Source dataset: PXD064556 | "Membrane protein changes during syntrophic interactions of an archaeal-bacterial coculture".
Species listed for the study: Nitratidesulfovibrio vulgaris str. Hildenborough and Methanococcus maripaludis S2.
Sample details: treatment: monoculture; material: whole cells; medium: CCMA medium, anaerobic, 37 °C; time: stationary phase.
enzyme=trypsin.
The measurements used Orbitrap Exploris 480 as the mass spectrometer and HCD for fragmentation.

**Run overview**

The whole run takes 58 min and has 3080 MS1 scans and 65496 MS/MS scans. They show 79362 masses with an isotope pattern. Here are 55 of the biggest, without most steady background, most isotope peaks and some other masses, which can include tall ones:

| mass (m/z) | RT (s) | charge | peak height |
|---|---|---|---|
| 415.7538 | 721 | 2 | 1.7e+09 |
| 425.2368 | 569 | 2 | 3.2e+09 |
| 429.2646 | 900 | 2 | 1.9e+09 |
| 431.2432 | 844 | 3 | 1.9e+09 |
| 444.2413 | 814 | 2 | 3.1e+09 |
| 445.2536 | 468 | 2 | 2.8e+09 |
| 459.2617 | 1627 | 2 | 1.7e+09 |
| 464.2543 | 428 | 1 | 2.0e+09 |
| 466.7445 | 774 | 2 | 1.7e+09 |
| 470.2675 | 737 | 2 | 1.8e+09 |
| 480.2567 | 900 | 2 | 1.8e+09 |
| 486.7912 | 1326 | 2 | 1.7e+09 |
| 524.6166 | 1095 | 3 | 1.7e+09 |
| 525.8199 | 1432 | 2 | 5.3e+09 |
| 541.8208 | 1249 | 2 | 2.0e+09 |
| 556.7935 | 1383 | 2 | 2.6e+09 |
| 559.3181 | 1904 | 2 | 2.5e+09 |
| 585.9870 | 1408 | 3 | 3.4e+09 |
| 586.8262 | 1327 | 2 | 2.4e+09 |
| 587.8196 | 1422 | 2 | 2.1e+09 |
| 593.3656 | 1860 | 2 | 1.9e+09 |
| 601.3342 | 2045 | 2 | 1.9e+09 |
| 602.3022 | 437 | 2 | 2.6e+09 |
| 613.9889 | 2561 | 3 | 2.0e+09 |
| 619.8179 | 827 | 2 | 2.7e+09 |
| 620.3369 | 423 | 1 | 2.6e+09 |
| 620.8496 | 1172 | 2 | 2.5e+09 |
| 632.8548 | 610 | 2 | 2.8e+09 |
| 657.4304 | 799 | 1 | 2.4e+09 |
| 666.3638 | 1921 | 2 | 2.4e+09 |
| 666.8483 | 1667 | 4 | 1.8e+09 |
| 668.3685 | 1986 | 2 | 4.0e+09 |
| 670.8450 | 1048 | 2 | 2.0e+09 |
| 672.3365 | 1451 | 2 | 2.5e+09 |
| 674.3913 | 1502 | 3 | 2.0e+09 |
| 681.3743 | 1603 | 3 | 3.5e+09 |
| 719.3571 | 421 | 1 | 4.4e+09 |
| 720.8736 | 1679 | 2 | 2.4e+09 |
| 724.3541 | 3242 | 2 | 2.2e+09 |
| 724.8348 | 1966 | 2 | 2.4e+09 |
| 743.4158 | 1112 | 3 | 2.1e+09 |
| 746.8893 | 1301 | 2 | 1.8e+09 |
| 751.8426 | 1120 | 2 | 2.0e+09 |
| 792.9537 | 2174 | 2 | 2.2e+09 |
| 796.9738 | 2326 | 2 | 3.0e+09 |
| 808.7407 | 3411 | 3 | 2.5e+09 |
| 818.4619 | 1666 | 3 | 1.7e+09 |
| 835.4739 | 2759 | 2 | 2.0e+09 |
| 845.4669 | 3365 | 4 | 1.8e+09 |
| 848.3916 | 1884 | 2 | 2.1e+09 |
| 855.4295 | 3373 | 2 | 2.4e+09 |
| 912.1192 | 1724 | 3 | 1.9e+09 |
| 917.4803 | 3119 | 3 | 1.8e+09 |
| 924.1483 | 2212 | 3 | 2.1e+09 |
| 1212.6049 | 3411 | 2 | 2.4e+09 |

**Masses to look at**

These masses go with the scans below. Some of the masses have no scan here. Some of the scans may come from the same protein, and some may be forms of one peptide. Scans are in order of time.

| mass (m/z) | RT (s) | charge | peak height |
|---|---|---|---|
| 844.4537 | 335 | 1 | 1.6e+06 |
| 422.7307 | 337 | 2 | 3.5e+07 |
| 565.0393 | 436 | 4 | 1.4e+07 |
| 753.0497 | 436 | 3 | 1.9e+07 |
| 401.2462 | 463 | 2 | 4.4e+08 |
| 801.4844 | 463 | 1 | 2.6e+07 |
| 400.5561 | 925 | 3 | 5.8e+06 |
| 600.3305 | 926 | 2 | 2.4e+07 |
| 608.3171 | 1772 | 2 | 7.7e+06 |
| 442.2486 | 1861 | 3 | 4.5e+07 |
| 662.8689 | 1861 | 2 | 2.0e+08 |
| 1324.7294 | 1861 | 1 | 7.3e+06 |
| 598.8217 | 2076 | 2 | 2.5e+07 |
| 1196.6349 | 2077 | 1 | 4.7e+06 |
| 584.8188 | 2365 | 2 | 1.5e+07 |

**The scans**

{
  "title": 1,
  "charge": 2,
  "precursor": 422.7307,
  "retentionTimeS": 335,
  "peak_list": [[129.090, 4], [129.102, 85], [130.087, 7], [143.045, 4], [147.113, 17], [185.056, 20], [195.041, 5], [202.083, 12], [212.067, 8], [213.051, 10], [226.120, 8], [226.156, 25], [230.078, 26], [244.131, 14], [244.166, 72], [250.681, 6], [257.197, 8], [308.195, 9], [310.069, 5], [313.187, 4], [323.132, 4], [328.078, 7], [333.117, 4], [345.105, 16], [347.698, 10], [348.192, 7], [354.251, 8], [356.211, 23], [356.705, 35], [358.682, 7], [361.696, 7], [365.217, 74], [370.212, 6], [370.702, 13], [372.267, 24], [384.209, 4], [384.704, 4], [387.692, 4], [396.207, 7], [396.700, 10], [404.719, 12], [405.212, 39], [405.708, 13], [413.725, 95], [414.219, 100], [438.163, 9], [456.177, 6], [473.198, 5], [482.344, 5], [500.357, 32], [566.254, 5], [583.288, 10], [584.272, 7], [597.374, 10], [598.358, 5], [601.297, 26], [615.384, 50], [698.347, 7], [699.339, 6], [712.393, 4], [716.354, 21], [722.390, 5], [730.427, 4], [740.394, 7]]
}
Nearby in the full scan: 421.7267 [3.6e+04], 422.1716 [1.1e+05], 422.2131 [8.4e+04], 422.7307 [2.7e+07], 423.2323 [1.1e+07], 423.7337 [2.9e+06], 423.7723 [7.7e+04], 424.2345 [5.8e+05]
Match: DNDKKPK
Probability correct: 99%
Protein: Probable transcription termination protein NusA (nusA, Q6LXI5)
Peak labels:
129.102 y1-H2O
130.087 y1-NH3
147.113 y1
202.083 a2
212.067 b2-H2O
213.051 b2-NH3
226.156 y2-H2O
230.078 b2
244.131 int(DK)
244.166 y2
250.681 y4++
257.197 int(KK)
308.195 y5++
328.078 b3-NH3
345.105 b3
354.251 y3-H2O
356.211 y6-H2O++
356.705 y6-NH3++
365.217 y6++
413.725 precursor-H2O++
414.219 precursor-NH3++
456.177 b4-NH3
473.198 b4
482.344 y4-H2O
500.357 y4
583.288 b5-H2O
584.272 b5-NH3
597.374 y5-H2O
598.358 y5-NH3
601.297 b5
615.384 y5
698.347 b6

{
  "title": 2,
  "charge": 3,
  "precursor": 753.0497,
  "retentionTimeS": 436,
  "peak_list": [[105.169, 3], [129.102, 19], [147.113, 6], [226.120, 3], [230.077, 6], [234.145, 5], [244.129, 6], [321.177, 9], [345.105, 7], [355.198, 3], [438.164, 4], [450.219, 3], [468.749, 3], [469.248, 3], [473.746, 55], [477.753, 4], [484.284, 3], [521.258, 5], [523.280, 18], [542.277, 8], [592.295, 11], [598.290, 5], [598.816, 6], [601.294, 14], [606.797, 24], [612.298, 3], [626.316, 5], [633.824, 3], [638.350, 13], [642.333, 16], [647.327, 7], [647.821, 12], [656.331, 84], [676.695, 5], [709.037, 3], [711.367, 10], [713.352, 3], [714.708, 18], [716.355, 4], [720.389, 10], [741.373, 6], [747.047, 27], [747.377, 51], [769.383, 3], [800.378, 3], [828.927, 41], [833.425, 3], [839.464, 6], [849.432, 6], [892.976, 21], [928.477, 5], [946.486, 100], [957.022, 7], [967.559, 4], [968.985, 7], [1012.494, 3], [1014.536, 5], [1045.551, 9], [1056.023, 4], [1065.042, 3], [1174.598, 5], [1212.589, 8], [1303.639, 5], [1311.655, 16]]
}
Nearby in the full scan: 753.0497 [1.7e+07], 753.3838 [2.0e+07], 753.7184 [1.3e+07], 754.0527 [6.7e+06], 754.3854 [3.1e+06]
Relative to scan 1, this peptide measures about 1412.68 Da heavier. The peaks in common include scan 1's b2, b3, b5 and y1. Moved by the same mass, divided by the ion's charge: scan 1's y4++ to 957.022 (y17++ here), y5++ to 1014.536 (y18++ here).
Match: DNDKKPKQEEVPEKAAESSK
Probability correct: 99%
Protein: Probable transcription termination protein NusA (nusA, Q6LXI5)
Peak labels:
129.102 y1-H2O
147.113 y1
230.077 b2
234.145 y2
244.129 int(DK)
321.177 y3
345.105 b3
355.198 int(PEK)
450.219 y4
468.749 b8-H2O++
469.248 b8-H2O++ M+1
473.746 y9++
477.753 b8++
521.258 y5
523.280 y10++
542.277 b9++
592.295 y6
598.290 b10-NH3++
601.294 b5
606.797 b10++
612.298 int(PKQEE)
626.316 int(PEKAAE)
638.350 y17+++
647.327 b11-H2O++
647.821 b11-NH3++
656.331 b11++
676.695 y18+++
711.367 int(PKQEEV)
714.708 y19+++
716.355 y13++
720.389 y7
747.047 precursor-H2O+++
747.377 precursor-NH3+++
769.383 b13++
828.927 y15++
833.425 b14++
849.432 y8
892.976 y16++
928.477 y9-H2O
946.486 y9
957.022 y17++
968.985 b17++
1012.494 b18++
1014.536 y18++
1045.551 y10
1056.023 b19++
1174.598 y11
1212.589 b10
1303.639 y12
1311.655 b11

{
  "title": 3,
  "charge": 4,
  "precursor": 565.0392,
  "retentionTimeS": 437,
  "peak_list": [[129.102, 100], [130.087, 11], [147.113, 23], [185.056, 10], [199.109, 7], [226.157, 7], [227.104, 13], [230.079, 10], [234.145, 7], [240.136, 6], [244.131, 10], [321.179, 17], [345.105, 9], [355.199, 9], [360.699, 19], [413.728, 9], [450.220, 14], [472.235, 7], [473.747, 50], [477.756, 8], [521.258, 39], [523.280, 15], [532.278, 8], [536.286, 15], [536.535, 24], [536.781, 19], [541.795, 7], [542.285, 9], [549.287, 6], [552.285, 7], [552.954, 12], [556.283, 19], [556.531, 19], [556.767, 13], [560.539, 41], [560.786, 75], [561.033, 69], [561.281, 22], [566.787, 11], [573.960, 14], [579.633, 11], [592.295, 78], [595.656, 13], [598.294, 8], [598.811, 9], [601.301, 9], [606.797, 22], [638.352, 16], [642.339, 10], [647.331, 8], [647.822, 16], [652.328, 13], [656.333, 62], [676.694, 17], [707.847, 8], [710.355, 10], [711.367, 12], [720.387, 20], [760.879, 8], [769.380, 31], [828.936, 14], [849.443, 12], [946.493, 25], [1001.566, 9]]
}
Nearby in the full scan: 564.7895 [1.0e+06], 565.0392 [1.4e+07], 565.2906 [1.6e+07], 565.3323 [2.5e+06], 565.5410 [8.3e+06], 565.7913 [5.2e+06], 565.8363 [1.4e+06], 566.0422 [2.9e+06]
The same neutral mass as scan 2, at another charge and at about the same time. The peaks in common include that scan's y7, y8, y9, y9++, y10++, y15++, y17+++ and y18+++.
Match: DNDKKPKQEEVPEKAAESSK
Probability correct: 99%
Protein: Probable transcription termination protein NusA (nusA, Q6LXI5)
Peak labels:
129.102 y1-H2O
130.087 y1-NH3
147.113 y1
199.109 int(PE-CO)
226.157 int(KP)
227.104 int(PE)
230.079 b2
234.145 y2
244.131 int(DK)
321.179 y3
345.105 b3
355.199 int(PEK)
360.699 y7++
413.728 b7++
450.220 y4
473.747 y9++
477.756 b8++
521.258 y5
523.280 y10++
536.286 y19++++
536.535 y19++++ M+1
536.781 y19++++ M+2
542.285 b9++
552.954 y15+++
560.539 precursor-H2O++++
560.786 precursor-NH3++++
561.033 precursor-NH3++++ M+1
561.281 precursor-NH3++++ M+2
579.633 b15+++
592.295 y6
595.656 y16+++
598.294 b10-NH3++
601.301 b5
606.797 b10++
638.352 y17+++
647.331 b11-H2O++
647.822 b11-NH3++
652.328 y12++
656.333 b11++
676.694 y18+++
707.847 y13-NH3++
711.367 int(PKQEEV)
720.387 y7
760.879 b13-NH3++
769.380 b13++
828.936 y15++
849.443 y8
946.493 y9

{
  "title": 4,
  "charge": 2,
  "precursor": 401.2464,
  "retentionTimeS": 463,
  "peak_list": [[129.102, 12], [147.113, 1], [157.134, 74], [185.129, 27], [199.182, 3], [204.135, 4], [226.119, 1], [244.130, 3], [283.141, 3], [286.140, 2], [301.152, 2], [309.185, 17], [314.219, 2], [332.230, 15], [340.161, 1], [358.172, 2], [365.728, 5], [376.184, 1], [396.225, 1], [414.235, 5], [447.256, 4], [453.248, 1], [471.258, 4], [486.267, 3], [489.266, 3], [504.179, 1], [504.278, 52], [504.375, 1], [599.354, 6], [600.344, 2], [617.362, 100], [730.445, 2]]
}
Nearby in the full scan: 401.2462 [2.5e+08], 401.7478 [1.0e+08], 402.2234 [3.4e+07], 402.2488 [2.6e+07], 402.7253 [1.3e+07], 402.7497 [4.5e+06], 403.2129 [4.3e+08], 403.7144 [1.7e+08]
Match: AIIGDKGK
Probability correct: 99%
Protein: Probable transcription termination protein NusA (nusA, Q6LXI5)
Peak labels:
129.102 y1-H2O
147.113 y1
157.134 a2
185.129 b2
204.135 y2
244.130 y5-NH3++
286.140 int(IGD)
301.152 int(GDK)
309.185 y6++
314.219 y3-H2O
332.230 y3
358.172 int(GDKG)
365.728 y7++
414.235 int(IGDK)
447.256 y4
486.267 y5-H2O
504.278 y5
599.354 y6-H2O
617.362 y6
730.445 y7

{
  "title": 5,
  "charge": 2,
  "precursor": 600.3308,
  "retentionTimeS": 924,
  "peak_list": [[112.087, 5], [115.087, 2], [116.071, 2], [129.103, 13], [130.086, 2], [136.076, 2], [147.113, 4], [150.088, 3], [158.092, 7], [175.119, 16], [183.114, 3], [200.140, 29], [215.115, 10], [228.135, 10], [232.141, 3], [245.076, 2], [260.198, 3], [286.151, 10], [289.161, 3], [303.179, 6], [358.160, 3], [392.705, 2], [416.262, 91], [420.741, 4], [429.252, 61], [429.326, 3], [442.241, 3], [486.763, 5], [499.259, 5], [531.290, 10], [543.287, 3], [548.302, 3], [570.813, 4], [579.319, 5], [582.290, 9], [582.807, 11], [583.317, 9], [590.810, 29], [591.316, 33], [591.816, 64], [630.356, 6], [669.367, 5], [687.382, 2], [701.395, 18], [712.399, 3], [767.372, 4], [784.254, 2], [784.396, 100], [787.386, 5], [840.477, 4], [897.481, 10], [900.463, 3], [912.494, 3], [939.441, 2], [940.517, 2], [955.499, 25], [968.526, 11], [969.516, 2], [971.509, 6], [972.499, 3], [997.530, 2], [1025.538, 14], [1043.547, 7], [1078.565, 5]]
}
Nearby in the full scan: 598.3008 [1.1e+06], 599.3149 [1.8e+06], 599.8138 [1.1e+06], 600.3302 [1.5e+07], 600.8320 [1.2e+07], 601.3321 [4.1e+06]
Match: NIDRAVDIAGR
Probability correct: 99%
Protein: Probable transcription termination protein NusA (nusA, Q6LXI5)
Peak labels:
112.087 immonium R-NH3
158.092 y1-NH3
175.119 y1
200.140 a2
215.115 y2-NH3
228.135 b2
232.141 y2
286.151 y3-NH3
303.179 y3
392.705 b7++
416.262 y4
420.741 y8-NH3++
429.252 y8++
442.241 int(DRAV)
486.763 y9++
499.259 b4
531.290 y5
591.816 precursor-NH3++
630.356 y6
669.367 b6
701.395 y7
767.372 b7-NH3
784.396 b7
840.477 y8-NH3
897.481 b8
940.517 a9
955.499 y9-NH3
968.526 b9
1025.538 b10

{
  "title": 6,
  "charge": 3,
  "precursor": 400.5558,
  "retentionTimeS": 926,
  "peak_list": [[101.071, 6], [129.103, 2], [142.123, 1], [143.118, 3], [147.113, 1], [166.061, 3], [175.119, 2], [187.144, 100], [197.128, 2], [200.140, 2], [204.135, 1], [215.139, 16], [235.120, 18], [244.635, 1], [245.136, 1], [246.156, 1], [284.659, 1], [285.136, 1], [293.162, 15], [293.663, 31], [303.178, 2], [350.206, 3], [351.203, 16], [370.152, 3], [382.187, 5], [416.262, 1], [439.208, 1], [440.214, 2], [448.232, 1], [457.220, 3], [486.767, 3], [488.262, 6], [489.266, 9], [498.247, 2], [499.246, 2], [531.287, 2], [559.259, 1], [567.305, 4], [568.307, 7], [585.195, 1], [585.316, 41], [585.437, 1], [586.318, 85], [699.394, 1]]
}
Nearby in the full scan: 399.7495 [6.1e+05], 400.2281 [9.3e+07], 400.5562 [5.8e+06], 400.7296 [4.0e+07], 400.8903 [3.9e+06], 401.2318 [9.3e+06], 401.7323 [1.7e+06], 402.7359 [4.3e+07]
Same neutral mass as scan 5, at another charge and at about the same time. Recurring here: scan 5's y1, y3, y4, y5 and y9++.
Match: NIDRAVDIAGR
Probability correct: 90%
Protein: Probable transcription termination protein NusA (nusA, Q6LXI5)
Peak labels:
175.119 y1
200.140 a2
303.178 y3
351.203 y7++
416.262 y4
486.767 y9++
531.287 y5

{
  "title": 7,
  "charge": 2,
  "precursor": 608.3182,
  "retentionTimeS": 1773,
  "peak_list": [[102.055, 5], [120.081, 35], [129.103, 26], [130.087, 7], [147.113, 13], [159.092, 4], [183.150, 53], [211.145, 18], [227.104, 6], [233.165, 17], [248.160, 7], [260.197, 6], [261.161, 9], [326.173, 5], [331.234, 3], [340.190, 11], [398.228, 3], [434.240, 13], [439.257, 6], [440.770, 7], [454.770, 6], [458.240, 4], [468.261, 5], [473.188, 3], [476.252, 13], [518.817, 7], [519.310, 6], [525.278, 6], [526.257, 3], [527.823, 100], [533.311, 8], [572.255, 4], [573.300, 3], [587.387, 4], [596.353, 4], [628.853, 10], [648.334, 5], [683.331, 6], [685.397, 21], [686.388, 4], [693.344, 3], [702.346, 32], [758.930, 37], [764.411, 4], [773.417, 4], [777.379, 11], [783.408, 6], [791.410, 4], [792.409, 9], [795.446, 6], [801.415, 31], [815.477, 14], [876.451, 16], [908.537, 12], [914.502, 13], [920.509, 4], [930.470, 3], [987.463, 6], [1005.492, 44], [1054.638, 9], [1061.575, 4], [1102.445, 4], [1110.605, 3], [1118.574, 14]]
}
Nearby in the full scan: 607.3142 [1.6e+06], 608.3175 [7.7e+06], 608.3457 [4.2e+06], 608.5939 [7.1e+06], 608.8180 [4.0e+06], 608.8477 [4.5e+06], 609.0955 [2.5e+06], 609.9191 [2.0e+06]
Match: PIEVEDVWTK
Probability correct: 99%
Protein: Probable transcription termination protein NusA (nusA, Q6LXI5)
Peak labels:
102.055 immonium E
129.103 y1-H2O
130.087 y1-NH3
147.113 y1
159.092 immonium W
183.150 a2
211.145 b2
248.160 y2
340.190 b3
434.240 y3
439.257 b4
473.188 int(EVED)
533.311 y4
648.334 y5
683.331 b6
777.379 y6
876.451 y7
1005.492 y8
1118.574 y9

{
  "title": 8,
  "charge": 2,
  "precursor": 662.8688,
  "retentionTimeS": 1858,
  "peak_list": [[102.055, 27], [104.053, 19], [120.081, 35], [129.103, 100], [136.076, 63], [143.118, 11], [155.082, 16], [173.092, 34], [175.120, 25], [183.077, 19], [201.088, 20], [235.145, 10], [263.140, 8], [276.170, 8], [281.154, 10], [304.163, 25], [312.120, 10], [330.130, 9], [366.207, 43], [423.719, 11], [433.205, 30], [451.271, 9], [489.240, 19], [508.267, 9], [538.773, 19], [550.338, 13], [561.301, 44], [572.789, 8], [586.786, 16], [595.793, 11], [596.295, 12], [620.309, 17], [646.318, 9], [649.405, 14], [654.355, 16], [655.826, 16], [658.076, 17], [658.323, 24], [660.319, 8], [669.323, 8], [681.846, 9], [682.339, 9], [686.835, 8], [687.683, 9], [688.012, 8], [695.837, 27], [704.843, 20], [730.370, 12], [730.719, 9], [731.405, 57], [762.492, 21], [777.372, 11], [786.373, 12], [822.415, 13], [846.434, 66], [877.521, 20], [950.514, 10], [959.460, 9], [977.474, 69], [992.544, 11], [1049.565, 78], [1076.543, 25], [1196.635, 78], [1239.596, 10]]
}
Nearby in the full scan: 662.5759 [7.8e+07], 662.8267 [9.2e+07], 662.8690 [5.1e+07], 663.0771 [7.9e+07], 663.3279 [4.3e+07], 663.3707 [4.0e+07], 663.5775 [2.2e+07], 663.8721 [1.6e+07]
Match: KFGDDLVVYIR
Probability correct: 99%
Protein: Probable transcription termination protein NusA (nusA, Q6LXI5)
Peak labels:
120.081 immonium F
136.076 immonium Y
175.120 y1
276.170 b2
451.271 y3
550.338 y4
649.405 y5
654.355 precursor-NH3++
658.323 b6-H2O
762.492 y6
877.521 y7
992.544 y8
1049.565 y9
1196.635 y10

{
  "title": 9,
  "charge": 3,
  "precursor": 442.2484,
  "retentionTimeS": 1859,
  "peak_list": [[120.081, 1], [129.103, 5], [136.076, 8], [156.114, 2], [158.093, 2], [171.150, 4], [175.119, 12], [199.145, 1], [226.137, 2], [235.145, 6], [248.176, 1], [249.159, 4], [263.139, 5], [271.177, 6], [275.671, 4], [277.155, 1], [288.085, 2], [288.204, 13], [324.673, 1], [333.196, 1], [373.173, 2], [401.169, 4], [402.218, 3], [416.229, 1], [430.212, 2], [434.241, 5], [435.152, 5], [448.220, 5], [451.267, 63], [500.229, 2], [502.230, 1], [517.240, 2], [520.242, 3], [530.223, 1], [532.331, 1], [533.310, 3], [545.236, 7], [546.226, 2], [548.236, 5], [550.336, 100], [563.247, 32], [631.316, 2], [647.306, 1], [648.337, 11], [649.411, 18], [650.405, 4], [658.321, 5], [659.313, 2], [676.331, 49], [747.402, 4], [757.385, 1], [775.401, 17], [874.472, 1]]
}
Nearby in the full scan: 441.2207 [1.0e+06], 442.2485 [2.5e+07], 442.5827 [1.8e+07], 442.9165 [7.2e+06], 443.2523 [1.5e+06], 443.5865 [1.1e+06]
The same neutral mass as scan 8, at another charge and at about the same time. Recurring here: that scan's y1, y3, y4 and y5.
Match: KFGDDLVVYIR
Probability correct: 99%
Protein: Probable transcription termination protein NusA (nusA, Q6LXI5)
Peak labels:
120.081 immonium F
136.076 immonium Y
158.093 y1-NH3
171.150 int(VV-CO)
175.119 y1
199.145 int(VV)
226.137 y3++
235.145 int(VY-CO)
248.176 a2
249.159 int(YI-CO)
263.139 int(VY)
271.177 y2-NH3
275.671 y4++
277.155 int(YI)
288.085 int(GDD)
288.204 y2
333.196 b3
401.169 int(GDDL)
430.212 b4-H2O
434.241 y3-NH3
435.152 int(FGDD)
448.220 b4
451.267 y3
533.310 y4-NH3
545.236 b5-H2O
546.226 b5-NH3
550.336 y4
563.247 b5
648.337 a6
649.411 y5
658.321 b6-H2O
676.331 b6
747.402 a7
757.385 b7-H2O
775.401 b7
874.472 b8

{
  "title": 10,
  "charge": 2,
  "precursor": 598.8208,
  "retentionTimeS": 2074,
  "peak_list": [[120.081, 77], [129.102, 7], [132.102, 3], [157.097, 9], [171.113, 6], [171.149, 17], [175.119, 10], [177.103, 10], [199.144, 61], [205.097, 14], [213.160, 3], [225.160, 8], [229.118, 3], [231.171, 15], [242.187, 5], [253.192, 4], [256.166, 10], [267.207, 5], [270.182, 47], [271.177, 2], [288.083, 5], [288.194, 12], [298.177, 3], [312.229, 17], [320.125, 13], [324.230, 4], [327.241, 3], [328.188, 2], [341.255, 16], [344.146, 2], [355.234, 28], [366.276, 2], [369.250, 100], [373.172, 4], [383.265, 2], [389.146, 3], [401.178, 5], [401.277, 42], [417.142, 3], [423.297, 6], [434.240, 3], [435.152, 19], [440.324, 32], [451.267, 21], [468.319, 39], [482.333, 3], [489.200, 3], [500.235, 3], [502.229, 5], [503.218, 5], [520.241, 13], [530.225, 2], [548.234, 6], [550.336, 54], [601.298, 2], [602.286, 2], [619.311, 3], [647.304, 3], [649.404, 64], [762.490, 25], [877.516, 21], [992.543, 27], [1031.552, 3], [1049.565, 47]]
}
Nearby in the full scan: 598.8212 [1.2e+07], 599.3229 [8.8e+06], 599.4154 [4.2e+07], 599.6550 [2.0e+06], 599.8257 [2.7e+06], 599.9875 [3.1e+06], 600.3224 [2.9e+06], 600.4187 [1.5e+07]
Against scan 8, the neutral mass is about 128.10 Da lighter. Shared peaks include scan 8's y1, y3, y4, y5, y6, y7, y8 and y9.
Match: FGDDLVVYIR
Probability correct: 99%
Protein: Probable transcription termination protein NusA (nusA, Q6LXI5)
Peak labels:
120.081 immonium F
171.149 int(VV-CO)
175.119 y1
177.103 a2
199.144 int(VV)
205.097 b2
213.160 int(LV)
229.118 int(DL)
271.177 y2-NH3
288.083 int(GDD)
312.229 int(LVV)
320.125 b3
328.188 int(DLV)
344.146 int(DDL)
417.142 b4-H2O
434.240 y3-NH3
435.152 b4
451.267 y3
520.241 a5
530.225 b5-H2O
548.234 b5
550.336 y4
619.311 a6
647.304 b6
649.404 y5
762.490 y6
877.516 y7
992.543 y8
1031.552 y9-H2O
1049.565 y9

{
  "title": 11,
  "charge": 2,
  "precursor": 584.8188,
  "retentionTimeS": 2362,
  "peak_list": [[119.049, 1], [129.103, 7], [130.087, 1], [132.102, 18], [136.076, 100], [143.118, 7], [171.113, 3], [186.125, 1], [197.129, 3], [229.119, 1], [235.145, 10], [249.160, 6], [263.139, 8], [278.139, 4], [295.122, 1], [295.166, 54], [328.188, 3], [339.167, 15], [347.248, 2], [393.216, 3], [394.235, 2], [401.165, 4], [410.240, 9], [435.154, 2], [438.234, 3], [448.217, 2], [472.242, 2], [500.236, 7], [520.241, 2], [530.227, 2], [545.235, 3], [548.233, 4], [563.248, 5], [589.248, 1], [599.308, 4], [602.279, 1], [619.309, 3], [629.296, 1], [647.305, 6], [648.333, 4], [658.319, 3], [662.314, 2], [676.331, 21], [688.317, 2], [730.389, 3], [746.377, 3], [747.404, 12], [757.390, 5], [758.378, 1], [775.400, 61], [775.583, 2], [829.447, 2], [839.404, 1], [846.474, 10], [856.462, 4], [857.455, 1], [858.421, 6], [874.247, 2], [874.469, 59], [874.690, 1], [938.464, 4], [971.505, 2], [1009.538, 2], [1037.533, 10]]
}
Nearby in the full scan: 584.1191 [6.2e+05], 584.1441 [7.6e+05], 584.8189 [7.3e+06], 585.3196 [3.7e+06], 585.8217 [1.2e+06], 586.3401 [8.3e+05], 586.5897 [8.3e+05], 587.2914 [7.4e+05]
Relative to scan 9, this peptide measures about 156.10 Da lighter. The peaks in common include that scan's b4, b5, b6, b7 and b8. Moved by the same mass: scan 9's y2 to 132.102 (y1 here), y3 to 295.166 (y2 here), y4 to 394.235 (y3 here).
Match: KFGDDLVVYI
Probability correct: 99%
Protein: Probable transcription termination protein NusA (nusA, Q6LXI5)
Peak labels:
132.102 y1
136.076 immonium Y
229.119 int(DL)
235.145 int(VY-CO)
263.139 int(VY)
295.166 y2
328.188 int(DLV)
394.235 y3
401.165 int(GDDL)
435.154 int(FGDD)
448.217 b4
545.235 b5-H2O
563.248 b5
648.333 a6
658.319 b6-H2O
676.331 b6
747.404 a7
757.390 b7-H2O
758.378 b7-NH3
775.400 b7
846.474 a8
856.462 b8-H2O
874.469 b8
1009.538 a9
1037.533 b9

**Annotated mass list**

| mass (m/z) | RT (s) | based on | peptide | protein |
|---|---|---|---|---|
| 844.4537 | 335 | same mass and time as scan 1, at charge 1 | DNDKKPK | nusA |
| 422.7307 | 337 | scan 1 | DNDKKPK | nusA |
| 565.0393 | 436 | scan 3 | DNDKKPKQEEVPEKAAESSK | nusA |
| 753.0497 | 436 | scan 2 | DNDKKPKQEEVPEKAAESSK | nusA |
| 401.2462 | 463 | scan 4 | AIIGDKGK | nusA |
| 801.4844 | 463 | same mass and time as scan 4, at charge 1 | AIIGDKGK | nusA |
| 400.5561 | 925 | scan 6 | NIDRAVDIAGR | nusA |
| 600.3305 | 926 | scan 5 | NIDRAVDIAGR | nusA |
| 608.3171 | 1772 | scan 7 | PIEVEDVWTK | nusA |
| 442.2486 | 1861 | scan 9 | KFGDDLVVYIR | nusA |
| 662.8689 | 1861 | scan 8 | KFGDDLVVYIR | nusA |
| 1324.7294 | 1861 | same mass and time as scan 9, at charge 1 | KFGDDLVVYIR | nusA |
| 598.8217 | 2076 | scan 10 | FGDDLVVYIR | nusA |
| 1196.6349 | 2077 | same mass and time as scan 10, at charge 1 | FGDDLVVYIR | nusA |
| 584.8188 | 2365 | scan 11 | KFGDDLVVYI | nusA |

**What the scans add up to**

- Scans 1, 2, 3, 4, 5, 6, 7, 8, 9, 10 and 11: 8 peptides of Probable transcription termination protein NusA (nusA, Q6LXI5). These scans cover residues 84-104, 112-130 and 146-165 of its 173 residues.